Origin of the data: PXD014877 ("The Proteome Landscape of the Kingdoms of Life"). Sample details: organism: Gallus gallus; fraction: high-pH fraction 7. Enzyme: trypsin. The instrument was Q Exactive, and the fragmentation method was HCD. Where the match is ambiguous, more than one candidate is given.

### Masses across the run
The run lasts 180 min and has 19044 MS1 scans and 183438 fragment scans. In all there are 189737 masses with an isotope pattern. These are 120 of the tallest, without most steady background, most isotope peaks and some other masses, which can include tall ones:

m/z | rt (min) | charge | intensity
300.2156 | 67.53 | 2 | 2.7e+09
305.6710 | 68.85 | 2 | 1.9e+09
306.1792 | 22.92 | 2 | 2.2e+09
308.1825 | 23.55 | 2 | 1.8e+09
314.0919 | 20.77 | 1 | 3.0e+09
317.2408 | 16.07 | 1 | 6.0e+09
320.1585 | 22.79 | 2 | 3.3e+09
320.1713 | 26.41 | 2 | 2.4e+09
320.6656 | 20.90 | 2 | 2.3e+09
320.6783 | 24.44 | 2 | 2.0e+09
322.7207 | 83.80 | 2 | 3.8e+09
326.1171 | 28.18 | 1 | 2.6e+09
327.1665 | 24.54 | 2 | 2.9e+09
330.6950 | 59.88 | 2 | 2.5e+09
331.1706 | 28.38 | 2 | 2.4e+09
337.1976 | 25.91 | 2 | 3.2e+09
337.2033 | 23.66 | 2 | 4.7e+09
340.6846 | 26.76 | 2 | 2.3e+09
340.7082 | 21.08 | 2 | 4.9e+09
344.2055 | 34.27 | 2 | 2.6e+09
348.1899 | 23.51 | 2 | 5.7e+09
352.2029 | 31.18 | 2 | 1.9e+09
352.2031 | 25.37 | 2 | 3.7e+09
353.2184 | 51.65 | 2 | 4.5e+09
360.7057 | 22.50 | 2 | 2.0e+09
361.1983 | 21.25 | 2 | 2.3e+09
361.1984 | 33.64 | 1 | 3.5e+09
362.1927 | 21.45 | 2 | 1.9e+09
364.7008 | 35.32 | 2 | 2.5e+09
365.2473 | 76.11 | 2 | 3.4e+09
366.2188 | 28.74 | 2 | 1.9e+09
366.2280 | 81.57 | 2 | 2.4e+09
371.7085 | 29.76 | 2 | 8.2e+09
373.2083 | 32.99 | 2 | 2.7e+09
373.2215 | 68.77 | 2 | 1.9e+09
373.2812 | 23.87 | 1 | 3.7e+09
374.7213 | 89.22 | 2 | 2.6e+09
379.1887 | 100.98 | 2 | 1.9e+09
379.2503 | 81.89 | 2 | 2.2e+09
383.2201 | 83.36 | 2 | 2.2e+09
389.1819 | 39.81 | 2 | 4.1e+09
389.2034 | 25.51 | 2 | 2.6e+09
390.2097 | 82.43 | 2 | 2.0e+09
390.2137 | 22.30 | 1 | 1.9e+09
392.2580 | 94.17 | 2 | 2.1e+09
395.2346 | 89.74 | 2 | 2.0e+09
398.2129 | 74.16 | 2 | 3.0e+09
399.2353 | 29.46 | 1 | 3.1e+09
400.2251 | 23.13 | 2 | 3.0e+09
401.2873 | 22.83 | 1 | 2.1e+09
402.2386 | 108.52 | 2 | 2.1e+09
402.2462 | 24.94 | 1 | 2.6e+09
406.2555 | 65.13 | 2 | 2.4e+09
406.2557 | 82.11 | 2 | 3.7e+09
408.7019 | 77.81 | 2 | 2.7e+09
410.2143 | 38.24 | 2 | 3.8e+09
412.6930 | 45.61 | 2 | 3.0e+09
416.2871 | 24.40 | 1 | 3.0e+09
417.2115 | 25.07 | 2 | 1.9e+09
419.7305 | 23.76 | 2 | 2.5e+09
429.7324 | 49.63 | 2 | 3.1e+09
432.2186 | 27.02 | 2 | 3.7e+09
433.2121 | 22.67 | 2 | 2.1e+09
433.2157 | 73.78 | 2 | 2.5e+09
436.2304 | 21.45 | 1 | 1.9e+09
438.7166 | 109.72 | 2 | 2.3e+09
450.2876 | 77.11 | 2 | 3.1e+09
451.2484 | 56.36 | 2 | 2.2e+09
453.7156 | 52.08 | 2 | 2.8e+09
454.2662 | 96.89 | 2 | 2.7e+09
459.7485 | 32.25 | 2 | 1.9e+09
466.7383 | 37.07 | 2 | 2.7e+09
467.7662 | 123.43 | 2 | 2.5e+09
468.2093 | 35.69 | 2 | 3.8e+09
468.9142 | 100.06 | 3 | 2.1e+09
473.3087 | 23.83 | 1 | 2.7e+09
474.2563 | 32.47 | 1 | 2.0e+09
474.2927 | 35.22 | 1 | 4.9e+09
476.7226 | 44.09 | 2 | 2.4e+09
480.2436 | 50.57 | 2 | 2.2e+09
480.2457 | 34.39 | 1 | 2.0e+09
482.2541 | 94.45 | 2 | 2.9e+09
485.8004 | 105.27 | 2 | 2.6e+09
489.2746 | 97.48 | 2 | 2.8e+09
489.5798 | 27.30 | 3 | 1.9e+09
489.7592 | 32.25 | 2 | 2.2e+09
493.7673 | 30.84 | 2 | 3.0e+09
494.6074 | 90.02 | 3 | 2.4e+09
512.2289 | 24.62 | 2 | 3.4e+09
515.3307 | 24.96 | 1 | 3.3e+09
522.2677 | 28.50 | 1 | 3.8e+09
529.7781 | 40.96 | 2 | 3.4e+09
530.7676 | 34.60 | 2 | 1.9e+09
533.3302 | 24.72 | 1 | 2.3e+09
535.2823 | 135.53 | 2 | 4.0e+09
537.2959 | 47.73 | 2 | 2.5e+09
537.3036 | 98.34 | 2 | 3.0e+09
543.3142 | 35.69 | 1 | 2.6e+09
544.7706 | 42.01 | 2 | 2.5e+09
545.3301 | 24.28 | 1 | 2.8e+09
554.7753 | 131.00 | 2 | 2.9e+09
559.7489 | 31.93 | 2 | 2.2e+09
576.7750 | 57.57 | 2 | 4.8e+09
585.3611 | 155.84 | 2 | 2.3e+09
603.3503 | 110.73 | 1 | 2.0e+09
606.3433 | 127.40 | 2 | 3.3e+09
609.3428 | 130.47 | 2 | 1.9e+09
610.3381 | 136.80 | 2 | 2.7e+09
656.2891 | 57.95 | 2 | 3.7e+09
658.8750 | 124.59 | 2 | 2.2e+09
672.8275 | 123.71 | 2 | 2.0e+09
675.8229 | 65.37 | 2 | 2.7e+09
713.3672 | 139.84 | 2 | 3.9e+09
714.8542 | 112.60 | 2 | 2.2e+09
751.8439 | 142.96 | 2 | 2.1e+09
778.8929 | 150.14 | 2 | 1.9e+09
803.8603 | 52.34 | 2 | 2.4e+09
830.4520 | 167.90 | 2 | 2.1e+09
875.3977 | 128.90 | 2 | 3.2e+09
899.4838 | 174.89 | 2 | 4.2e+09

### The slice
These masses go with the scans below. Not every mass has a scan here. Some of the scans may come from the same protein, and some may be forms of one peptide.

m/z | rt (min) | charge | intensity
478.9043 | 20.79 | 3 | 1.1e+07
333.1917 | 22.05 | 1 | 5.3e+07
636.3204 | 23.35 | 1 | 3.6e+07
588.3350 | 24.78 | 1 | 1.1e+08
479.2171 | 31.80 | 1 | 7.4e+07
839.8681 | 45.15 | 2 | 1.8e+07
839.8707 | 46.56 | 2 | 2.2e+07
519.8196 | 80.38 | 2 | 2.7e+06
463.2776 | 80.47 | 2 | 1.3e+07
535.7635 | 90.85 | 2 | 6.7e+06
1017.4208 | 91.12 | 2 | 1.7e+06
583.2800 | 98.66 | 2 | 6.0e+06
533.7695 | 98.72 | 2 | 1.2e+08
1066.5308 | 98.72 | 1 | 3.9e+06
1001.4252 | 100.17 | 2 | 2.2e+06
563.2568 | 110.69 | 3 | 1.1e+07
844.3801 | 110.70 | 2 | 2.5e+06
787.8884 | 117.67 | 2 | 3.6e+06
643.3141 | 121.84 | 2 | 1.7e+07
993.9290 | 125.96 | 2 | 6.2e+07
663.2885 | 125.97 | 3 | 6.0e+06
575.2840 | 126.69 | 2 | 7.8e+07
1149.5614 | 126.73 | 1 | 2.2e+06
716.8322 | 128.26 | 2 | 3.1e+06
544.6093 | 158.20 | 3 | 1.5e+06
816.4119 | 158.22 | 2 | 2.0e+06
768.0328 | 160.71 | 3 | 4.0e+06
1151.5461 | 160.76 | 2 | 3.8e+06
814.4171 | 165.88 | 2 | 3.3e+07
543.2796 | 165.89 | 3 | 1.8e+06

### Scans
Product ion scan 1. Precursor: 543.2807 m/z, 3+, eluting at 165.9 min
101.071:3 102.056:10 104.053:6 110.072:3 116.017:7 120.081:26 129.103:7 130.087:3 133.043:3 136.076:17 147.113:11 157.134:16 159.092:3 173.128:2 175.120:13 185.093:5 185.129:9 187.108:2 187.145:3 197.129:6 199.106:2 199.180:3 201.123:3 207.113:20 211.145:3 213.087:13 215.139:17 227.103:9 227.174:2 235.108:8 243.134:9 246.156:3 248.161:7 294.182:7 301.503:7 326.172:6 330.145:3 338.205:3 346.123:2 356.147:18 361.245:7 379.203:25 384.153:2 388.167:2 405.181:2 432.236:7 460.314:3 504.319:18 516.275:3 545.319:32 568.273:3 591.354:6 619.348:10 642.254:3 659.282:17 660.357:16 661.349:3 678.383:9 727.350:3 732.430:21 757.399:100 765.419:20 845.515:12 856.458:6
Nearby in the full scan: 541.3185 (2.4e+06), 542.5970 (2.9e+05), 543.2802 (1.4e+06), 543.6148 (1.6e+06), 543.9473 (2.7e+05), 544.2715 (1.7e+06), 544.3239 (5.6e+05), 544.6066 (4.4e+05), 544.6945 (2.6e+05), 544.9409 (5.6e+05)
First choice: ALAENC(cam)LVPDLWAR 99%
Identified fragments:
175.120 → y1
246.156 → y2
432.236 → y3
545.319 → y4
757.399 → y6
379.203 → y6(2+)
185.129 → b2
659.282 → b6
642.254 → b6-17
157.134 → a2
326.172 → internal PDL
388.167 → internal NC(cam)L
102.056 → immonium E
133.043 → immonium C(cam)
159.092 → immonium W
Apparently also in the isolation window: SFYPEEISSMVLTK, 3+, precursor 544.27. Ions: y1 147.113, b2 235.108, y2 248.161, y3 361.245, y4 460.314, y5 591.354, y6 678.383, y7 765.419

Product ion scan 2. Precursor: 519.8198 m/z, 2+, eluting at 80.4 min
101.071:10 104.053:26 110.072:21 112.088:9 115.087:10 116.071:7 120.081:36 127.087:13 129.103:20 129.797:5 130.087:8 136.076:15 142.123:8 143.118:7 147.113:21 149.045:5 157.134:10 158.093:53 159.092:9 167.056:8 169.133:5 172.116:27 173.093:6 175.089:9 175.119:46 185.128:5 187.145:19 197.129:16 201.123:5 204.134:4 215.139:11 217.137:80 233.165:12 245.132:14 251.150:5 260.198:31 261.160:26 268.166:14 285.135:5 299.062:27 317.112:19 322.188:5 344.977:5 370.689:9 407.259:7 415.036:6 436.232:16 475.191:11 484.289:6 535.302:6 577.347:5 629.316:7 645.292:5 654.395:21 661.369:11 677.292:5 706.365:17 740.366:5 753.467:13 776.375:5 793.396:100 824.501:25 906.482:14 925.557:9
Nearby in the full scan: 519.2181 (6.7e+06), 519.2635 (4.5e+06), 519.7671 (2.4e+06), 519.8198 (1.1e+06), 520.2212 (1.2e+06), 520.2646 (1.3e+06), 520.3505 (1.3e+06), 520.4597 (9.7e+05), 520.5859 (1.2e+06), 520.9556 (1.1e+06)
First choice: LTAVGLHVTK 99%
Identified fragments:
147.113 → y1
484.289 → y4
654.395 → y6
753.467 → y7
824.501 → y8
925.557 → y9
215.139 → b2
129.103 → y1-18
130.087 → y1-17
197.129 → b2-18
268.166 → b3-18
187.145 → a2
110.072 → immonium H

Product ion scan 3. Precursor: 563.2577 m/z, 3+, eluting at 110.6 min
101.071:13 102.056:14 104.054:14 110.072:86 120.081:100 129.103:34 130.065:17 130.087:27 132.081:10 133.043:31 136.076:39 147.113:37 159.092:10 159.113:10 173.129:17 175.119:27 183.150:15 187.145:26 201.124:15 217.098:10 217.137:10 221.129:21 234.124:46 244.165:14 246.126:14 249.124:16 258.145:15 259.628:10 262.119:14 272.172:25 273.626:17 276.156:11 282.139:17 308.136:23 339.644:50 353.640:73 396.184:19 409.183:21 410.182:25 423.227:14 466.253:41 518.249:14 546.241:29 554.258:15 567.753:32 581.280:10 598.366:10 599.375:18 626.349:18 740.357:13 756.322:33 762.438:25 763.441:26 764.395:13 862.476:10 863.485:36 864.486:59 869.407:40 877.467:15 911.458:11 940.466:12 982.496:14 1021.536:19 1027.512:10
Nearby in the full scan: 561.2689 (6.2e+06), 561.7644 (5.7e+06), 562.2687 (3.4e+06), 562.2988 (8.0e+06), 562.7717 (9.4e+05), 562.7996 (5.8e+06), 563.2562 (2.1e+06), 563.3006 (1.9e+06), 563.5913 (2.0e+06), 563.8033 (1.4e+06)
First choice: HGVDHC(cam)IISDMFEK 99%
Identified fragments:
147.113 → y1
276.156 → y2
423.227 → y3
554.258 → y4
756.322 → y6
869.407 → y7
982.496 → y8
409.183 → b4
546.241 → b5
273.626 → b5(2+)
353.640 → b6(2+)
410.182 → b7(2+)
567.753 → b10(2+)
129.103 → y1-18
130.087 → y1-17
258.145 → y2-18
518.249 → a5
102.056 → immonium E
104.054 → immonium M
110.072 → immonium H
120.081 → immonium F
133.043 → immonium C(cam)

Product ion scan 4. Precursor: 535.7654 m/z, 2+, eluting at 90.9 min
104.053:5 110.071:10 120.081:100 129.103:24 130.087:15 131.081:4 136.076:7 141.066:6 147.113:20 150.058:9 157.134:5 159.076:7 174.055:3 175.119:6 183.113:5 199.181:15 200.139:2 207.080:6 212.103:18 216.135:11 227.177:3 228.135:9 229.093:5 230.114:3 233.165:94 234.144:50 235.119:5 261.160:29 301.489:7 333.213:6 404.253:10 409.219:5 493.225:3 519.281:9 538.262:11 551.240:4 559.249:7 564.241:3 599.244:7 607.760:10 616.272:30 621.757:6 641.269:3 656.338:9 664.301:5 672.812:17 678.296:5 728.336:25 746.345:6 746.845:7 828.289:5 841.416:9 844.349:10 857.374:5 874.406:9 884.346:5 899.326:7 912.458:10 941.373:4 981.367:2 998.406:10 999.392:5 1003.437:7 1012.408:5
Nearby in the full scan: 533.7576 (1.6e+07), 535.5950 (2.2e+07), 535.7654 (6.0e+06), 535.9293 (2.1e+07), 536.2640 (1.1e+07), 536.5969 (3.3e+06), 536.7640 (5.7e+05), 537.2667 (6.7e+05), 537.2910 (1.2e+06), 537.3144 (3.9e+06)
First choice: GTALW(kyn)EAYR 40%
Identified fragments:
175.119 → y1
409.219 → y3
538.262 → y4
728.336 → y5
841.416 → y6
912.458 → y7
159.076 → b2
230.114 → b3
141.066 → b2-18
212.103 → b3-18
131.081 → a2
136.076 → immonium Y

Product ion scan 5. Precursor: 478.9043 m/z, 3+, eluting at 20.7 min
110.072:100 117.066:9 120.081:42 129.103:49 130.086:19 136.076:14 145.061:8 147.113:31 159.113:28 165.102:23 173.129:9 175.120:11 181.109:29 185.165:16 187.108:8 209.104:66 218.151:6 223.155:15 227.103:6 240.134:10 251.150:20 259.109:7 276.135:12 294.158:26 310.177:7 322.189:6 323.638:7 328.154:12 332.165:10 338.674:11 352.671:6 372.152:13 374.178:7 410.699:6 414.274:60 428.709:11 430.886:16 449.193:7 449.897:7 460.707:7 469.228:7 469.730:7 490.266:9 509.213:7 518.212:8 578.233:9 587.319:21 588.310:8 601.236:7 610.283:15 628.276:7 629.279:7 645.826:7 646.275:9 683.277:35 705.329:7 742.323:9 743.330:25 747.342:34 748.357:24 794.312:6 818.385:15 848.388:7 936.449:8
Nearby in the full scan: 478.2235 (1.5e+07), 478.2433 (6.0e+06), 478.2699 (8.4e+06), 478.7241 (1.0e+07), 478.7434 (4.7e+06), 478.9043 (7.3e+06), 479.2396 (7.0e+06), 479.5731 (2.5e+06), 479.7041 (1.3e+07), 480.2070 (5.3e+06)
First choice: SGPEKPDHPTNQK 90%
Identified fragments:
147.113 → y1
490.266 → y4
587.319 → y5
294.158 → y5(2+)
936.449 → y8
645.826 → y11(2+)
430.886 → y11(3+)
449.897 → y12(3+)
145.061 → b2
848.388 → b8
129.103 → y1-18
130.086 → y1-17
117.066 → a2
110.072 → immonium H

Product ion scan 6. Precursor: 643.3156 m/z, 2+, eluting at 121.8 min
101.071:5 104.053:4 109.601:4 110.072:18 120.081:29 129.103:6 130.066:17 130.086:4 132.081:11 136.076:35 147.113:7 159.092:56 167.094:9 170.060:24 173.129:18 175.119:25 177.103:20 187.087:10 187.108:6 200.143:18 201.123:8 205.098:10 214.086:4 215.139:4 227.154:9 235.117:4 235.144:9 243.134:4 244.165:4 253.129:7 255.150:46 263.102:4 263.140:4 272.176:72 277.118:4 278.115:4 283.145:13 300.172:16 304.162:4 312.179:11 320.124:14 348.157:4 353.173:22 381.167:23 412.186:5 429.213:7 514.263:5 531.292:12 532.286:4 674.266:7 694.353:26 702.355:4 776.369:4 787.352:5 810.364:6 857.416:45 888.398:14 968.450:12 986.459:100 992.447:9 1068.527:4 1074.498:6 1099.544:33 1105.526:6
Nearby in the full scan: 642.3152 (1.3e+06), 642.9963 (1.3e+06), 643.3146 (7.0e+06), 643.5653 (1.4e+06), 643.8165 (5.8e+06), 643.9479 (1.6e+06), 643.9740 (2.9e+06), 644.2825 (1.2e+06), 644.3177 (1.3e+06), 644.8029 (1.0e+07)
First choice: WLEYYNLER 99%
Identified fragments:
175.119 → y1
304.162 → y2
531.292 → y4
694.353 → y5
857.416 → y6
986.459 → y7
1099.544 → y8
300.172 → b2
429.213 → b3
514.263 → y4-17
968.450 → y7-18
272.176 → a2
215.139 → internal LE-28
243.134 → internal LE
278.115 → internal YN
136.076 → immonium Y
159.092 → immonium W

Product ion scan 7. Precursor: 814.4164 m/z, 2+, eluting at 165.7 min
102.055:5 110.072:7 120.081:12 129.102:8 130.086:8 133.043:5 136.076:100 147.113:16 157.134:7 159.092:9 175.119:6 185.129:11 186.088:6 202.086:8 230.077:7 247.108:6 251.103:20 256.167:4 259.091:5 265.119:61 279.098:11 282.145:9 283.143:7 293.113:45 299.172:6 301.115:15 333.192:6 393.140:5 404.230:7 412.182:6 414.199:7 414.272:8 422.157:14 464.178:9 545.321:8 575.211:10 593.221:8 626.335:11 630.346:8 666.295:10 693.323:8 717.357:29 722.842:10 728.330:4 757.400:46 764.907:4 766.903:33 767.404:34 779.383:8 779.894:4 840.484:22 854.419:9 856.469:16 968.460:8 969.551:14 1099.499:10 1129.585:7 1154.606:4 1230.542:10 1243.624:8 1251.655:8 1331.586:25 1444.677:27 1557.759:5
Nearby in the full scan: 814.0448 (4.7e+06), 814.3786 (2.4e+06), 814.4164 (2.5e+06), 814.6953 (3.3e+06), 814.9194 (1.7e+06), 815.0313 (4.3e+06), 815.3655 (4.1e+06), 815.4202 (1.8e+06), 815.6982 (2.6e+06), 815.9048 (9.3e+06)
Same neutral mass as scan 1, at another charge and at about the same time. Recurring here: scan 1's b2, y1, y4 and y6.
First choice: ALAENC(cam)LVPDLWAR 99%
Identified fragments:
175.119 → y1
545.321 → y4
757.400 → y6
856.469 → y7
969.551 → y8
1129.585 → y9
1243.624 → y10
185.129 → b2
256.167 → b3
157.134 → a2
102.055 → immonium E
133.043 → immonium C(cam)
159.092 → immonium W
Apparently also in the isolation window: YEEYDNAIITMMNHPTDAWK, 3+, precursor 814.69. Ions: y1 147.113, b2 293.113, y2 333.192, y3 404.230, b3 422.157, y6 717.357, y7 854.419, y8 968.460, y9 1099.499, y10 1230.542, y11 1331.586, y12 1444.677, y13 1557.759

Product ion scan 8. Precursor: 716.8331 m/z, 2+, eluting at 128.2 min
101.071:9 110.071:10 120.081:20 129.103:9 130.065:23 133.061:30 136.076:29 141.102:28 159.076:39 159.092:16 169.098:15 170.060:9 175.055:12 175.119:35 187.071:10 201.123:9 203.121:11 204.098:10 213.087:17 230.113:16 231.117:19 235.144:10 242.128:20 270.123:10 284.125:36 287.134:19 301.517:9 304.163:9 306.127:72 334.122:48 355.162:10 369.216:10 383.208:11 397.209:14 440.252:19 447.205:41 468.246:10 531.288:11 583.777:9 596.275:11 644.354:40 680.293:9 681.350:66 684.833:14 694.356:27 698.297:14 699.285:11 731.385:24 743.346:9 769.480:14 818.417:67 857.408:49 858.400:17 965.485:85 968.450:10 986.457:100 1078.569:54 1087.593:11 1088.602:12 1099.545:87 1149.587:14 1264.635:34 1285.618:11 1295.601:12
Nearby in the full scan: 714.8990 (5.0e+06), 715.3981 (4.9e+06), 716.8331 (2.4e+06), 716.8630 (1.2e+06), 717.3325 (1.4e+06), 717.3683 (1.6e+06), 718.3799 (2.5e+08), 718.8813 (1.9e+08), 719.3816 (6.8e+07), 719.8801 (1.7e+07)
Against scan 6, the neutral mass is about 147.03 Da heavier. Shared peaks include scan 6's y1, y2, y4, y5, y6, y7 and y8. Moved by the same mass: that scan's b2 to 447.205 (b3 here).
First choice: M(ox)WLEYYNLER 99%
Identified fragments:
175.119 → y1
304.163 → y2
531.288 → y4
694.356 → y5
857.408 → y6
986.457 → y7
1099.545 → y8
1285.618 → y9
334.122 → b2
447.205 → b3
287.134 → y2-17
968.450 → y7-18
270.123 → b2-64
383.208 → b3-64
306.127 → a2
684.833 → precursor-64(2+)
136.076 → immonium Y
159.092 → immonium W

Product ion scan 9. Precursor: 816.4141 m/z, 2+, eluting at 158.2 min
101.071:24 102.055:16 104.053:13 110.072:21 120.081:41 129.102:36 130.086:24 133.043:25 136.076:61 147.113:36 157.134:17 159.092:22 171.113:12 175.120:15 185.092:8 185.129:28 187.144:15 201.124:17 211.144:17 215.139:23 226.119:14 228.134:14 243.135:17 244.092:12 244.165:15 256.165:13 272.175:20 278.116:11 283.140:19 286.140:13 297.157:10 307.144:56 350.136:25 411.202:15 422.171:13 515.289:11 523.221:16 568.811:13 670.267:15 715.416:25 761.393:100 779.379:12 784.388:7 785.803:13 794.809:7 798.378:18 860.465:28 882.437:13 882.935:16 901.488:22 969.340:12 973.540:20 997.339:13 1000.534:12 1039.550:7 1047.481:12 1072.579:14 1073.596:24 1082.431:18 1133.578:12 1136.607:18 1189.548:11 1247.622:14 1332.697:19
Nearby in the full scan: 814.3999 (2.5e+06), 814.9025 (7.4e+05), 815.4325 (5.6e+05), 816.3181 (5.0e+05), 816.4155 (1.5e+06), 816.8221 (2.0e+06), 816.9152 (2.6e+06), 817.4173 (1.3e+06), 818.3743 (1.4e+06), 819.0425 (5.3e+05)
Against scan 1, this peptide measures about 3.99 Da heavier. Recurring here: scan 1's b2 and y1. Shifted by that mass: scan 1's y6 to 761.393.
First choice: ALAENC(cam)LVPDLW(kyn)AR 85%
Identified fragments:
175.120 → y1
761.393 → y6
860.465 → y7
973.540 → y8
1133.578 → y9
1247.622 → y10
185.129 → b2
256.165 → b3
157.134 → a2
102.055 → immonium E
133.043 → immonium C(cam)
159.092 → immonium W

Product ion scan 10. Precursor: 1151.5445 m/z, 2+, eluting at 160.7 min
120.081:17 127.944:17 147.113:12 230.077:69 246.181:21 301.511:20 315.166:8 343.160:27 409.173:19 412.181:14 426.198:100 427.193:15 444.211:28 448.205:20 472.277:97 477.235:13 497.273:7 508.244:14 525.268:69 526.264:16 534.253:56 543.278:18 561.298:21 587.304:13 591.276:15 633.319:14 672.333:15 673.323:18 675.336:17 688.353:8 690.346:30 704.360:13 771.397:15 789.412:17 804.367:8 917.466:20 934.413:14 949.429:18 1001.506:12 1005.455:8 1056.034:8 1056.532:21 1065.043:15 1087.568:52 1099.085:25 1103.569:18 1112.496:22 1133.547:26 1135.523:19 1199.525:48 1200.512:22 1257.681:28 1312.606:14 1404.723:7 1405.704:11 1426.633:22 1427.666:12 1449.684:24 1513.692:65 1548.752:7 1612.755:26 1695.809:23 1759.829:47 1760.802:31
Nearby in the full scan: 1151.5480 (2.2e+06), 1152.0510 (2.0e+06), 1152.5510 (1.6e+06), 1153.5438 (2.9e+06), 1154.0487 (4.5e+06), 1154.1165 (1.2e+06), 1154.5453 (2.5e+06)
First choice: DNITVFVSNLSYNM(ox)TDPEVK 99%
Identified fragments:
147.113 → y1
246.181 → y2
472.277 → y4
587.304 → y5
688.353 → y6
949.429 → y8
1112.496 → y9
1199.525 → y10
1312.606 → y11
1513.692 → y13
1612.755 → y14
1759.829 → y15
230.077 → b2
343.160 → b3
444.211 → b4
543.278 → b5
690.346 → b6
789.412 → b7
1103.569 → b10
1135.523 → y10-64
1449.684 → y13-64
1548.752 → y14-64
426.198 → b4-18
525.268 → b5-18
672.333 → b6-18
673.323 → b6-17
771.397 → b7-18
315.166 → a3
120.081 → immonium F

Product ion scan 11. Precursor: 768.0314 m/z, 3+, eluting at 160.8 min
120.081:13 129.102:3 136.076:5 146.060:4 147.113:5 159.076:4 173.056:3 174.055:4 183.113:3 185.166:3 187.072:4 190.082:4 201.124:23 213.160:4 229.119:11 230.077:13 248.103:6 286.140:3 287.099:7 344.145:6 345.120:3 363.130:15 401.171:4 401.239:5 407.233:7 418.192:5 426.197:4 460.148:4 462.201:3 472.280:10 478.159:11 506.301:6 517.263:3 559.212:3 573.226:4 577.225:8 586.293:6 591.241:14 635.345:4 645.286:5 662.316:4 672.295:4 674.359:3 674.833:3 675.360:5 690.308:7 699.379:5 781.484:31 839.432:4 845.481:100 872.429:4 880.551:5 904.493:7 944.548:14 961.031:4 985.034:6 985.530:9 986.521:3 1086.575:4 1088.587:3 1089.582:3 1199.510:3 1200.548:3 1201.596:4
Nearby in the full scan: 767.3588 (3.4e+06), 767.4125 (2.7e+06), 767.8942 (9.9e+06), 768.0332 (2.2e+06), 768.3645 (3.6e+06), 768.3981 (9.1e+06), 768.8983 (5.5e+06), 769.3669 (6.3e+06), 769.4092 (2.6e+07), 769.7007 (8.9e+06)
The same neutral mass as scan 10, in a different charge state and at about the same time. Recurring here: scan 10's b2, y1, y4 and y10.
First choice: DNITVFVSNLSYNM(ox)TDPEVK 90%
Identified fragments:
147.113 → y1
472.280 → y4
418.192 → y7(2+)
1199.510 → y10
230.077 → b2
129.102 → y1-18
426.197 → b4-18
120.081 → immonium F
136.076 → immonium Y

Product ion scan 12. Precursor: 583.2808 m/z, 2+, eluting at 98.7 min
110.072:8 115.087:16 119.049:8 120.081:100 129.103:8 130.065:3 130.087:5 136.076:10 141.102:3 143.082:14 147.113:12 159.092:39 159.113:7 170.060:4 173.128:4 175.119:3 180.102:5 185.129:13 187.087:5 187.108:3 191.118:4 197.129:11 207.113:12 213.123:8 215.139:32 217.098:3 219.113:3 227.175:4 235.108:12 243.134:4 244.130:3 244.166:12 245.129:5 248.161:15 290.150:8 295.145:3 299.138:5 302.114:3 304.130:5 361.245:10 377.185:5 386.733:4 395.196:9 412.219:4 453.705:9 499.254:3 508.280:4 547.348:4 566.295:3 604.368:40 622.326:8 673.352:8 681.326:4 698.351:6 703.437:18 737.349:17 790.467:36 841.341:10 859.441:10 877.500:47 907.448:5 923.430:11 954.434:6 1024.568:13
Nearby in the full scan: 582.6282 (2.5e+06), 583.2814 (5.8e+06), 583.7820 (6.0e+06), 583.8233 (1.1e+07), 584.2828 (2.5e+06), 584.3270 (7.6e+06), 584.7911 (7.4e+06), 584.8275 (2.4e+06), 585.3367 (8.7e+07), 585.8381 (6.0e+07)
First choice: ELWDNIM(ox)TK 99%
Identified fragments:
147.113 → y1
248.161 → y2
395.196 → y3
508.280 → y4
622.326 → y5
737.349 → y6
923.430 → y7
243.134 → b2
129.103 → y1-18
130.087 → y1-17
377.185 → y3-18
673.352 → y6-64
453.705 → y7-17(2+)
215.139 → a2
159.092 → immonium W

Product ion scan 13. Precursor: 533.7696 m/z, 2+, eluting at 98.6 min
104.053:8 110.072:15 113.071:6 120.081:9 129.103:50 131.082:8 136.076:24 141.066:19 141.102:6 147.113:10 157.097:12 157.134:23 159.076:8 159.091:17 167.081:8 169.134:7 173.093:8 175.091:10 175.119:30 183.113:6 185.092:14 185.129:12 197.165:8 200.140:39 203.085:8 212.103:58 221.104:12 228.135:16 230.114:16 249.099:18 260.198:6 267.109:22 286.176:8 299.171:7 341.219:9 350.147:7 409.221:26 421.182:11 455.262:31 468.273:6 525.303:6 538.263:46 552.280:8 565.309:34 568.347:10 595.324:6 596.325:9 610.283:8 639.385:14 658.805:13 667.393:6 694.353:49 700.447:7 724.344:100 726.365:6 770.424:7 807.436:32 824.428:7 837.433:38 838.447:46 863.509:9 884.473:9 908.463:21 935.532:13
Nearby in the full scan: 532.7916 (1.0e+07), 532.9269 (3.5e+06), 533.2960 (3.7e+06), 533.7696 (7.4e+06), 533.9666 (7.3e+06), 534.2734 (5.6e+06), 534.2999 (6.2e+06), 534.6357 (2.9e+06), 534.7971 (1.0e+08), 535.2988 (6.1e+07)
First choice: GTALWEAYR 99%
Identified fragments:
175.119 → y1
409.221 → y3
538.263 → y4
724.344 → y5
837.433 → y6
908.463 → y7
159.076 → b2
230.114 → b3
141.066 → b2-18
212.103 → b3-18
131.082 → a2
286.176 → internal TAL
136.076 → immonium Y
159.091 → immonium W

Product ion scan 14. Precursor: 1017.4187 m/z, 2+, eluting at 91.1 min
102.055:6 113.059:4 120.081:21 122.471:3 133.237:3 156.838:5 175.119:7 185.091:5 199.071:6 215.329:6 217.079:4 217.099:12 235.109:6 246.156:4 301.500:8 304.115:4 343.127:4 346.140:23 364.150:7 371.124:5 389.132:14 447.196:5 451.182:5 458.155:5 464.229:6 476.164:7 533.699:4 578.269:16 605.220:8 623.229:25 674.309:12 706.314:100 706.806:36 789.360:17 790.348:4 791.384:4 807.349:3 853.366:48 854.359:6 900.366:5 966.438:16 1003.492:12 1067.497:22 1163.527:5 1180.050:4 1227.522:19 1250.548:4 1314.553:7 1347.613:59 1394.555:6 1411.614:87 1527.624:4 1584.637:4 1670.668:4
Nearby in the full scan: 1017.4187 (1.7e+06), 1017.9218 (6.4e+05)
First choice: FSESGDPSC(cam)TIM(ox)QNW(diox)AR 90%
Identified fragments:
175.119 → y1
246.156 → y2
464.229 → y3
578.269 → y4
706.314 → y5
853.366 → y6
966.438 → y7
1067.497 → y8
1227.522 → y9
1314.553 → y10
1411.614 → y11
1670.668 → y14
900.366 → y15(2+)
235.109 → b2
364.150 → b3
451.182 → b4
623.229 → b6
447.196 → y3-17
789.360 → y6-64
1003.492 → y8-64
1163.527 → y9-64
1347.613 → y11-64
217.099 → b2-18
346.140 → b3-18
605.220 → b6-18
185.091 → internal PS
304.115 → internal SES
389.132 → internal ESGD
102.055 → immonium E
120.081 → immonium F

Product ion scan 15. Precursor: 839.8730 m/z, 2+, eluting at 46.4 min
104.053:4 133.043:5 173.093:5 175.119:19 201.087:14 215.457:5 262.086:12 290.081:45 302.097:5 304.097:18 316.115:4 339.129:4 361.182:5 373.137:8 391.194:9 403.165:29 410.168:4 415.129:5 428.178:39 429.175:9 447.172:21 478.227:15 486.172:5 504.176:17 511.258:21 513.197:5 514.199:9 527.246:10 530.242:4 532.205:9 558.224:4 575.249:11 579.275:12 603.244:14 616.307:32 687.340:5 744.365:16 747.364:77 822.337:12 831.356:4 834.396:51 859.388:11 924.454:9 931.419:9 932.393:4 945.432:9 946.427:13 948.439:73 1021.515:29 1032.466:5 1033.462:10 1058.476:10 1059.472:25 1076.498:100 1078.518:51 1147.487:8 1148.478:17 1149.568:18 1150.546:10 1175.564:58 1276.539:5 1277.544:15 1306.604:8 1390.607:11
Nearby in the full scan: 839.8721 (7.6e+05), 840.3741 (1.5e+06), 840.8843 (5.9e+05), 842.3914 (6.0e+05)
First choice: AEN(deam)GMVQNSPATSSER 99%
Identified fragments:
175.119 → y1
391.194 → y3
478.227 → y4
579.275 → y5
747.364 → y7
834.396 → y8
948.439 → y9
1076.498 → y10
1175.564 → y11
1306.604 → y12
201.087 → b2
316.115 → b3
373.137 → b4
504.176 → b5
603.244 → b6
931.419 → y9-17
1059.472 → y10-17
530.242 → y10-17(2+)
173.093 → a2
575.249 → a6
831.356 → precursor-17(2+)
302.097 → internal EN(deam)G
304.097 → internal N(deam)GM
403.165 → internal N(deam)GMV
104.053 → immonium M

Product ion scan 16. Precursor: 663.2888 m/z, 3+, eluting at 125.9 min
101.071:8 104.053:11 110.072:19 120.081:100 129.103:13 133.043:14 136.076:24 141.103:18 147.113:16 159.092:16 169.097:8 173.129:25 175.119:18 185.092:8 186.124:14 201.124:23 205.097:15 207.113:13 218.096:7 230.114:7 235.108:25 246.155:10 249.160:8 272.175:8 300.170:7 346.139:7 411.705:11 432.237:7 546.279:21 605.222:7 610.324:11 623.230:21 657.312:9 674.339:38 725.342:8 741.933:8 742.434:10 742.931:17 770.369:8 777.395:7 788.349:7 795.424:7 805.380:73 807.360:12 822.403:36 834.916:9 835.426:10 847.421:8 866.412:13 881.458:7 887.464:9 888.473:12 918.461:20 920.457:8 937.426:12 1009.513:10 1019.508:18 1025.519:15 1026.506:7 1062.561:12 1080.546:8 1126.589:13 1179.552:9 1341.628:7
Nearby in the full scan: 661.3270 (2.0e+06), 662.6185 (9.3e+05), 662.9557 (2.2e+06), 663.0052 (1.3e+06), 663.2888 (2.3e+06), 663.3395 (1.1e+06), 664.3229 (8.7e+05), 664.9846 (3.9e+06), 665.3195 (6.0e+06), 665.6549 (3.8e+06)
First choice: FSESGDPSC(cam)TIMQNWAR selected as M+2 99%
Identified fragments:
175.119 → y1
246.155 → y2
432.237 → y3
546.279 → y4
674.339 → y5
805.380 → y6
918.461 → y7
1019.508 → y8
1179.552 → y9
235.108 → b2
623.230 → b6
657.312 → y5-17
788.349 → y6-17
346.139 → b3-18
605.222 → b6-18
207.113 → a2
185.092 → internal PS
101.071 → immonium Q
104.053 → immonium M
120.081 → immonium F
133.043 → immonium C(cam)
159.092 → immonium W

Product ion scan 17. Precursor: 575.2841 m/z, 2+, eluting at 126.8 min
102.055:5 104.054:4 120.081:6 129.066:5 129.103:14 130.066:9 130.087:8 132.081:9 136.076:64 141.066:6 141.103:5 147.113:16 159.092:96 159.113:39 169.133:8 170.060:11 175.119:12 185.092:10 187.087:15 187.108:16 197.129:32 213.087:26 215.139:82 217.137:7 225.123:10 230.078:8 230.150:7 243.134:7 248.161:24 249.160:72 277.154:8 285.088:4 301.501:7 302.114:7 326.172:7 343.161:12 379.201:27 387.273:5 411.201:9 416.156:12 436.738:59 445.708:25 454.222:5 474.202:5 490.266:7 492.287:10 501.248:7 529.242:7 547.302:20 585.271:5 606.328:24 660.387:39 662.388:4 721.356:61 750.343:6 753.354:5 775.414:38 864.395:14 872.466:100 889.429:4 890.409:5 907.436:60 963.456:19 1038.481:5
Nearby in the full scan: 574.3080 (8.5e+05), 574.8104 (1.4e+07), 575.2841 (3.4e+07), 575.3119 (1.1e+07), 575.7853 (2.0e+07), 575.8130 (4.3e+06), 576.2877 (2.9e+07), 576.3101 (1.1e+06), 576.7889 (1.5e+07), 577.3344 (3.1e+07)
Against scan 12, the neutral mass is about 15.99 Da lighter. Shared peaks include that scan's b2, y1 and y2. Moved by the same mass: scan 12's y3 to 379.201, y4 to 492.287, y5 to 606.328, y6 to 721.356, y7 to 907.436.
First choice: ELWDNIMTK 99%
Identified fragments:
147.113 → y1
248.161 → y2
379.201 → y3
492.287 → y4
606.328 → y5
721.356 → y6
907.436 → y7
454.222 → y7(2+)
243.134 → b2
129.103 → y1-18
130.087 → y1-17
230.150 → y2-18
889.429 → y7-18
890.409 → y7-17
445.708 → y7-17(2+)
225.123 → b2-18
411.201 → b3-18
753.354 → b6-18
102.055 → a1
215.139 → a2
343.161 → internal DNI
416.156 → internal WDN
474.202 → internal DNIM
529.242 → internal LWDN
104.054 → immonium M
159.092 → immonium W

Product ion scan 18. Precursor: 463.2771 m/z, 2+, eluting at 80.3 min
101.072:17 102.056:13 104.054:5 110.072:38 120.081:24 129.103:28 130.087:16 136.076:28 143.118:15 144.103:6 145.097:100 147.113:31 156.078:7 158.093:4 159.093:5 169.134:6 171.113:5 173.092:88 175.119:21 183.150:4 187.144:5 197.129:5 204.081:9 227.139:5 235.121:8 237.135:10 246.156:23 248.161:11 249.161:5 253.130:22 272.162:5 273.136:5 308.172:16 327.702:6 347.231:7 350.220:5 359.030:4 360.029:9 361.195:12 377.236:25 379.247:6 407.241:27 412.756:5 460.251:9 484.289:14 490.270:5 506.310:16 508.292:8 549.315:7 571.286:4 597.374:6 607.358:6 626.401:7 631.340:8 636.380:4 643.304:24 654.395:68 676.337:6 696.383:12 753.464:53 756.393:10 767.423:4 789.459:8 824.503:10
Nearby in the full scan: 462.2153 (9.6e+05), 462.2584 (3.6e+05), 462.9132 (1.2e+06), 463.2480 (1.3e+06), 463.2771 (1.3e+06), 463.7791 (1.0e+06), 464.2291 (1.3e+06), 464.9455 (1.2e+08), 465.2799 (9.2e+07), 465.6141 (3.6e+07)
Relative to scan 2, this peptide measures about 113.09 Da lighter. Recurring here: scan 2's y1, y4, y6, y7 and y8.
First choice: TAVGLHVTK 99%
Identified fragments:
147.113 → y1
248.161 → y2
347.231 → y3
484.289 → y4
597.374 → y5
654.395 → y6
327.702 → y6(2+)
753.464 → y7
377.236 → y7(2+)
824.503 → y8
412.756 → y8(2+)
173.092 → b2
272.162 → b3
129.103 → y1-18
130.087 → y1-17
636.380 → y6-18
145.097 → a2
143.118 → internal AV-28
171.113 → internal AV
237.135 → internal HV
308.172 → internal GLH
350.220 → internal LHV
407.241 → internal VGLH
110.072 → immonium H

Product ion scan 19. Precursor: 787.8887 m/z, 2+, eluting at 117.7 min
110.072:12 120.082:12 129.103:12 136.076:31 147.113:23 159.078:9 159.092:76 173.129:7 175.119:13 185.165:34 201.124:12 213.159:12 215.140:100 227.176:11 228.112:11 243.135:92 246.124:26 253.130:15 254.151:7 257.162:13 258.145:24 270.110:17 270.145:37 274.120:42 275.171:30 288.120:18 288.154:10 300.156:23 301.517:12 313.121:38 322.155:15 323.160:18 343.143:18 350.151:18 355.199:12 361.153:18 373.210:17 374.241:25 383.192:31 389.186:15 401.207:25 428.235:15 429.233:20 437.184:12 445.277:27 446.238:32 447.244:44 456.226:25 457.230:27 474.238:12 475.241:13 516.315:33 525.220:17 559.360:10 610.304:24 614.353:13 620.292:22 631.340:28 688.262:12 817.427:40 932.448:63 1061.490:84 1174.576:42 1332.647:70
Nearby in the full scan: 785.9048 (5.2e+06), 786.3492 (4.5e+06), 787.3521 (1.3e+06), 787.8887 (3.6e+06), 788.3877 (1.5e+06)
First choice: IEGTLEDWDAAVQK 99%
Identified fragments:
147.113 → y1
275.171 → y2
374.241 → y3
445.277 → y4
516.315 → y5
631.340 → y6
817.427 → y7
932.448 → y8
1061.490 → y9
1174.576 → y10
1332.647 → y12
243.135 → b2
300.156 → b3
401.207 → b4
129.103 → y1-18
257.162 → y2-18
258.145 → y2-17
383.192 → b4-18
215.140 → a2
373.210 → a4
159.078 → internal GT
270.110 → internal EGT-18
288.120 → internal EGT
159.092 → immonium W

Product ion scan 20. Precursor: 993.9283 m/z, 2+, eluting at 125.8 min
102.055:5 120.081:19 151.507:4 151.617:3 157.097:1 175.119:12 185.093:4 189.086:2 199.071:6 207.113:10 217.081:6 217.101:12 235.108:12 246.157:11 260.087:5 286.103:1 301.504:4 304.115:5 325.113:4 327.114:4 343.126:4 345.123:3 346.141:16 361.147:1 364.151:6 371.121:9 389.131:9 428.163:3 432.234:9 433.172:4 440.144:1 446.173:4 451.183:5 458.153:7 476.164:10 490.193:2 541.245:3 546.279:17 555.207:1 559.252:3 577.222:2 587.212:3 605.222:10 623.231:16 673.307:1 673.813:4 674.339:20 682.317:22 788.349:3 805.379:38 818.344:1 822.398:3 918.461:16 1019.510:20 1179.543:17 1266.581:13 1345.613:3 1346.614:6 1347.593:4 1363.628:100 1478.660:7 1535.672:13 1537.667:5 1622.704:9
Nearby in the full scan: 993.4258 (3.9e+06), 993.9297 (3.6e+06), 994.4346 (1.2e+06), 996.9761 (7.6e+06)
First choice: FSESGDPSC(cam)TIMQNWAR selected as M+1 99%
Identified fragments:
175.119 → y1
246.157 → y2
432.234 → y3
546.279 → y4
674.339 → y5
805.379 → y6
918.461 → y7
1019.510 → y8
1179.543 → y9
1266.581 → y10
1363.628 → y11
682.317 → y11(2+)
1478.660 → y12
1535.672 → y13
1622.704 → y14
235.108 → b2
364.151 → b3
451.183 → b4
623.231 → b6
788.349 → y6-17
1345.613 → y11-18
673.307 → y11-18(2+)
346.141 → b3-18
433.172 → b4-18
490.193 → b5-18
605.222 → b6-18
207.113 → a2
157.097 → internal PS-28
185.093 → internal PS
189.086 → internal SE-28
199.071 → internal SE-18
217.081 → internal SE
260.087 → internal SGD
286.103 → internal SES-18
304.115 → internal SES
327.114 → internal PSC(cam)-18
345.123 → internal PSC(cam)
389.131 → internal ESGD
446.173 → internal PSC(cam)T
559.252 → internal PSC(cam)TI
102.055 → immonium E
120.081 → immonium F
673.813 → y11-18(2+) isotope
1346.614 → y11-18 isotope

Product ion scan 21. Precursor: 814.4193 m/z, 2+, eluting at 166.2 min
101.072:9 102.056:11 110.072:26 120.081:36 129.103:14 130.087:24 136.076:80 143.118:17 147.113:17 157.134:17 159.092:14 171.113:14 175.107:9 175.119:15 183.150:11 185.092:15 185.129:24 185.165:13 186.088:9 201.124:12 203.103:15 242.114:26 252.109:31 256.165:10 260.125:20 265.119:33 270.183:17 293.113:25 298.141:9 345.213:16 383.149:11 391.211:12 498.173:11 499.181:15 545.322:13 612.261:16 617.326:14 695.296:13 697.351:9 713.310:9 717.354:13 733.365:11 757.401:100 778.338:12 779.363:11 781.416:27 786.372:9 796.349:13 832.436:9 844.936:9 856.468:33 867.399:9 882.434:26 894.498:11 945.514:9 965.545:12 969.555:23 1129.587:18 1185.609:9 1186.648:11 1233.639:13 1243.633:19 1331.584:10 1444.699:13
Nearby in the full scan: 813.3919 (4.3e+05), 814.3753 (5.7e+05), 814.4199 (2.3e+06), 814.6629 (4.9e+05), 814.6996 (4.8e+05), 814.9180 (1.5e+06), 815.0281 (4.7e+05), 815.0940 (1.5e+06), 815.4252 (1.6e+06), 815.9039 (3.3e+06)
Same neutral mass as scan 1, in a different charge state and at about the same time. Recurring here: that scan's b2, y1, y4 and y6.
First choice: ALAENC(cam)LVPDLWAR 99%
Identified fragments:
175.119 → y1
545.322 → y4
757.401 → y6
856.468 → y7
969.555 → y8
1129.587 → y9
1243.633 → y10
185.129 → b2
256.165 → b3
157.134 → a2
102.056 → immonium E
159.092 → immonium W

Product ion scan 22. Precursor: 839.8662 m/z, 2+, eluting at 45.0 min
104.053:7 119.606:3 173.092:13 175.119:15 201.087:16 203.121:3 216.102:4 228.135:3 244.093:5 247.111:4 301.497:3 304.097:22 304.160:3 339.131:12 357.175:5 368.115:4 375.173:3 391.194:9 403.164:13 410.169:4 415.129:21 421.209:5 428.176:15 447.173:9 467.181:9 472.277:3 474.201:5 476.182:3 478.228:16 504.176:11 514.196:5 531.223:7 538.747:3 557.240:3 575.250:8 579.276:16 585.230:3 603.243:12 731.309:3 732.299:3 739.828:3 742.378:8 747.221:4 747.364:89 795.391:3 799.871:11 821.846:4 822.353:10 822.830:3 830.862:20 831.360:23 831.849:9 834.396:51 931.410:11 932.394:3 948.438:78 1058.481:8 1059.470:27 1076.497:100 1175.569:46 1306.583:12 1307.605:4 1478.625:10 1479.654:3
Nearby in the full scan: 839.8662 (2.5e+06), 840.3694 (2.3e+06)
The same precursor as scan 15. The peaks in common include scan 15's y3, y4, y5, y7, y8, y9, y10 and y11.
First choice: AEN(deam)GMVQNSPATSSER 90%
Identified fragments:
175.119 → y1
304.160 → y2
391.194 → y3
478.228 → y4
579.276 → y5
747.364 → y7
834.396 → y8
948.438 → y9
1076.497 → y10
538.747 → y10(2+)
1175.569 → y11
739.828 → y14(2+)
201.087 → b2
504.176 → b5
603.243 → b6
731.309 → b7
932.394 → b9
931.410 → y9-17
1058.481 → y10-18
1059.470 → y10-17
585.230 → b6-18
173.092 → a2
476.182 → a5
575.250 → a6
830.862 → precursor-18(2+)
831.360 → precursor-17(2+)
228.135 → internal VQ
304.097 → internal N(deam)GM
357.175 → internal SPAT
403.164 → internal N(deam)GMV
104.053 → immonium M

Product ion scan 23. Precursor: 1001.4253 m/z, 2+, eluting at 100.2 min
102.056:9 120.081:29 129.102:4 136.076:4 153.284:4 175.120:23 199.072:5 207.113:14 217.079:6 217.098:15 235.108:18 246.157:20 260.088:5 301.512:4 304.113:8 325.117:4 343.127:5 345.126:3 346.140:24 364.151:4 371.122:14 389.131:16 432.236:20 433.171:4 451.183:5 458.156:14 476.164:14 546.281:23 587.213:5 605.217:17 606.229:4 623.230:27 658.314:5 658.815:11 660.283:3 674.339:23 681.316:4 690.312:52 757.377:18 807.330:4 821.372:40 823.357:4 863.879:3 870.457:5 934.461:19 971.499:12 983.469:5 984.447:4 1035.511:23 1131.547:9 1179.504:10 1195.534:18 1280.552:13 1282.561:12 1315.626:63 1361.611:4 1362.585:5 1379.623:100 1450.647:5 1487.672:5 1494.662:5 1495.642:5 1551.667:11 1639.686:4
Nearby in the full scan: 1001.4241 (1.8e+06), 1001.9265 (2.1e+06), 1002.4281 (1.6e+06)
Compared with scan 14, this peptide measures about 31.99 Da lighter. Shared peaks include scan 14's b2, b3, b4, b6, y1 and y2. Shifted by that mass: scan 14's y3 to 432.236, y4 to 546.281, y5 to 674.339, y6 to 821.372, y7 to 934.461.
First choice: FSESGDPSC(cam)TIM(ox)QNWAR 99%
Identified fragments:
175.120 → y1
246.157 → y2
432.236 → y3
546.281 → y4
674.339 → y5
821.372 → y6
934.461 → y7
1035.511 → y8
1195.534 → y9
1282.561 → y10
1379.623 → y11
690.312 → y11(2+)
1494.662 → y12
1551.667 → y13
235.108 → b2
364.151 → b3
451.183 → b4
623.230 → b6
807.330 → b8
757.377 → y6-64
870.457 → y7-64
1315.626 → y11-64
1361.611 → y11-18
1362.585 → y11-17
658.314 → y11-64(2+)
681.316 → y11-18(2+)
1487.672 → y13-64
217.098 → b2-18
346.140 → b3-18
433.171 → b4-18
605.217 → b6-18
207.113 → a2
260.088 → internal SGD
304.113 → internal SES
345.126 → internal PSC(cam)
389.131 → internal ESGD
102.056 → immonium E
120.081 → immonium F

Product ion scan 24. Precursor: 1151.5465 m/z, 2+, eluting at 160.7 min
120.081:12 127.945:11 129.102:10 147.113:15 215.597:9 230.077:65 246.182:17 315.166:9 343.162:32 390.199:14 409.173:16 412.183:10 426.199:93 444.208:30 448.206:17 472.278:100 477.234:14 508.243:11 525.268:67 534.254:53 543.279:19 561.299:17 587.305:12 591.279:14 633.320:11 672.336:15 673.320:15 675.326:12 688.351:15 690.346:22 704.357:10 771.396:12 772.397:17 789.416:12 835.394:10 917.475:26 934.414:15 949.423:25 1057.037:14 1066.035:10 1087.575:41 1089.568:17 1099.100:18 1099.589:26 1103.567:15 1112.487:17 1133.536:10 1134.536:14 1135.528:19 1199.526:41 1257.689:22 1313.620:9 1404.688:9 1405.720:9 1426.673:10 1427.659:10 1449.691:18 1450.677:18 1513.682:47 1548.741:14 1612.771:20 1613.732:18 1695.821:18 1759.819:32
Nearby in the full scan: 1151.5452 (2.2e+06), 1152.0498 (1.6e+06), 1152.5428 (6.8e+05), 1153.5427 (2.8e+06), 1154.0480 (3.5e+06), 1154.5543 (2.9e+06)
Same precursor as scan 10 and at about the same time. The peaks in common include that scan's y5, y6, y8, y9, y10, y13, y14 and y15.
First choice: DNITVFVSNLSYNM(ox)TDPEVK 99%
Identified fragments:
147.113 → y1
246.182 → y2
472.278 → y4
587.305 → y5
688.351 → y6
835.394 → y7
949.423 → y8
1112.487 → y9
1199.526 → y10
1513.682 → y13
1612.771 → y14
1759.819 → y15
230.077 → b2
343.162 → b3
444.208 → b4
543.279 → b5
690.346 → b6
789.416 → b7
1103.567 → b10
129.102 → y1-18
1135.528 → y10-64
1695.821 → y15-64
426.199 → b4-18
525.268 → b5-18
672.336 → b6-18
673.320 → b6-17
771.396 → b7-18
772.397 → b7-17
1449.691 → b13-18
1450.677 → b13-17
315.166 → a3
120.081 → immonium F

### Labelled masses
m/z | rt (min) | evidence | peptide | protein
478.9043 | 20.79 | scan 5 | SGPEKPDHPTNQK | SART3
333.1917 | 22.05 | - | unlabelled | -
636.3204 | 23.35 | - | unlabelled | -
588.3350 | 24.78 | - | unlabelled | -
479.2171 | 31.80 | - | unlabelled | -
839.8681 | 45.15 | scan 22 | AEN(deam)GMVQNSPATSSER | SART3
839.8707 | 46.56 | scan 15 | AEN(deam)GMVQNSPATSSER | SART3
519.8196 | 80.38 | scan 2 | LTAVGLHVTK | SART3
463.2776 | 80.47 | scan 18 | TAVGLHVTK | SART3
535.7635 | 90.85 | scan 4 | GTALW(kyn)EAYR (only a guess) | SART3, if the peptide is right
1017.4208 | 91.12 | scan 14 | FSESGDPSC(cam)TIM(ox)QNW(diox)AR | SART3
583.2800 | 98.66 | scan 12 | ELWDNIM(ox)TK | SART3
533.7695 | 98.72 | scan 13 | GTALWEAYR | SART3
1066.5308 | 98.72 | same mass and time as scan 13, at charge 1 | GTALWEAYR | SART3
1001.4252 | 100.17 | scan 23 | FSESGDPSC(cam)TIM(ox)QNWAR | SART3
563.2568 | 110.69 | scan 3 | HGVDHC(cam)IISDMFEK | SART3
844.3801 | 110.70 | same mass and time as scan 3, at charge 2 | HGVDHC(cam)IISDMFEK | SART3
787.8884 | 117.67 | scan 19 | IEGTLEDWDAAVQK | SART3
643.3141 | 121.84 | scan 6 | WLEYYNLER | SART3
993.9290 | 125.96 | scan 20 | FSESGDPSC(cam)TIMQNWAR selected as M+1 | SART3
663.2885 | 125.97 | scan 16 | FSESGDPSC(cam)TIMQNWAR selected as M+2 | SART3
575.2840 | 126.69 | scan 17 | ELWDNIMTK | SART3
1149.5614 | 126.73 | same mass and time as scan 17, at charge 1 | ELWDNIMTK | SART3
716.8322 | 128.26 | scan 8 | M(ox)WLEYYNLER | SART3
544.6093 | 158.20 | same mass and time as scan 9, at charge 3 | ALAENC(cam)LVPDLW(kyn)AR | SART3
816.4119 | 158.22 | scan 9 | ALAENC(cam)LVPDLW(kyn)AR | SART3
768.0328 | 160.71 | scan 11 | DNITVFVSNLSYNM(ox)TDPEVK | SART3
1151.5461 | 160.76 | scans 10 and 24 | DNITVFVSNLSYNM(ox)TDPEVK | SART3
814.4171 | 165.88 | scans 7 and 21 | ALAENC(cam)LVPDLWAR | SART3
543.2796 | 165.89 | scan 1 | ALAENC(cam)LVPDLWAR | SART3

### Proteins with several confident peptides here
- Scans 1, 2, 3, 5, 6, 7, 8, 9, 10, 11, 12, 13, 14, 15, 16, 17, 18, 19, 20, 21, 22, 23 and 24: 13 peptides of Spliceosome associated factor 3, U4/U6 recycling protein (SART3, A0A8V0ZI49). These scans cover residues 167-185, 307-320, 363-376, 435-451, 465-473, 481-490, 526-539, 640-652, 672-691 and 899-914 of its 933 residues. Scan 4 may belong here too.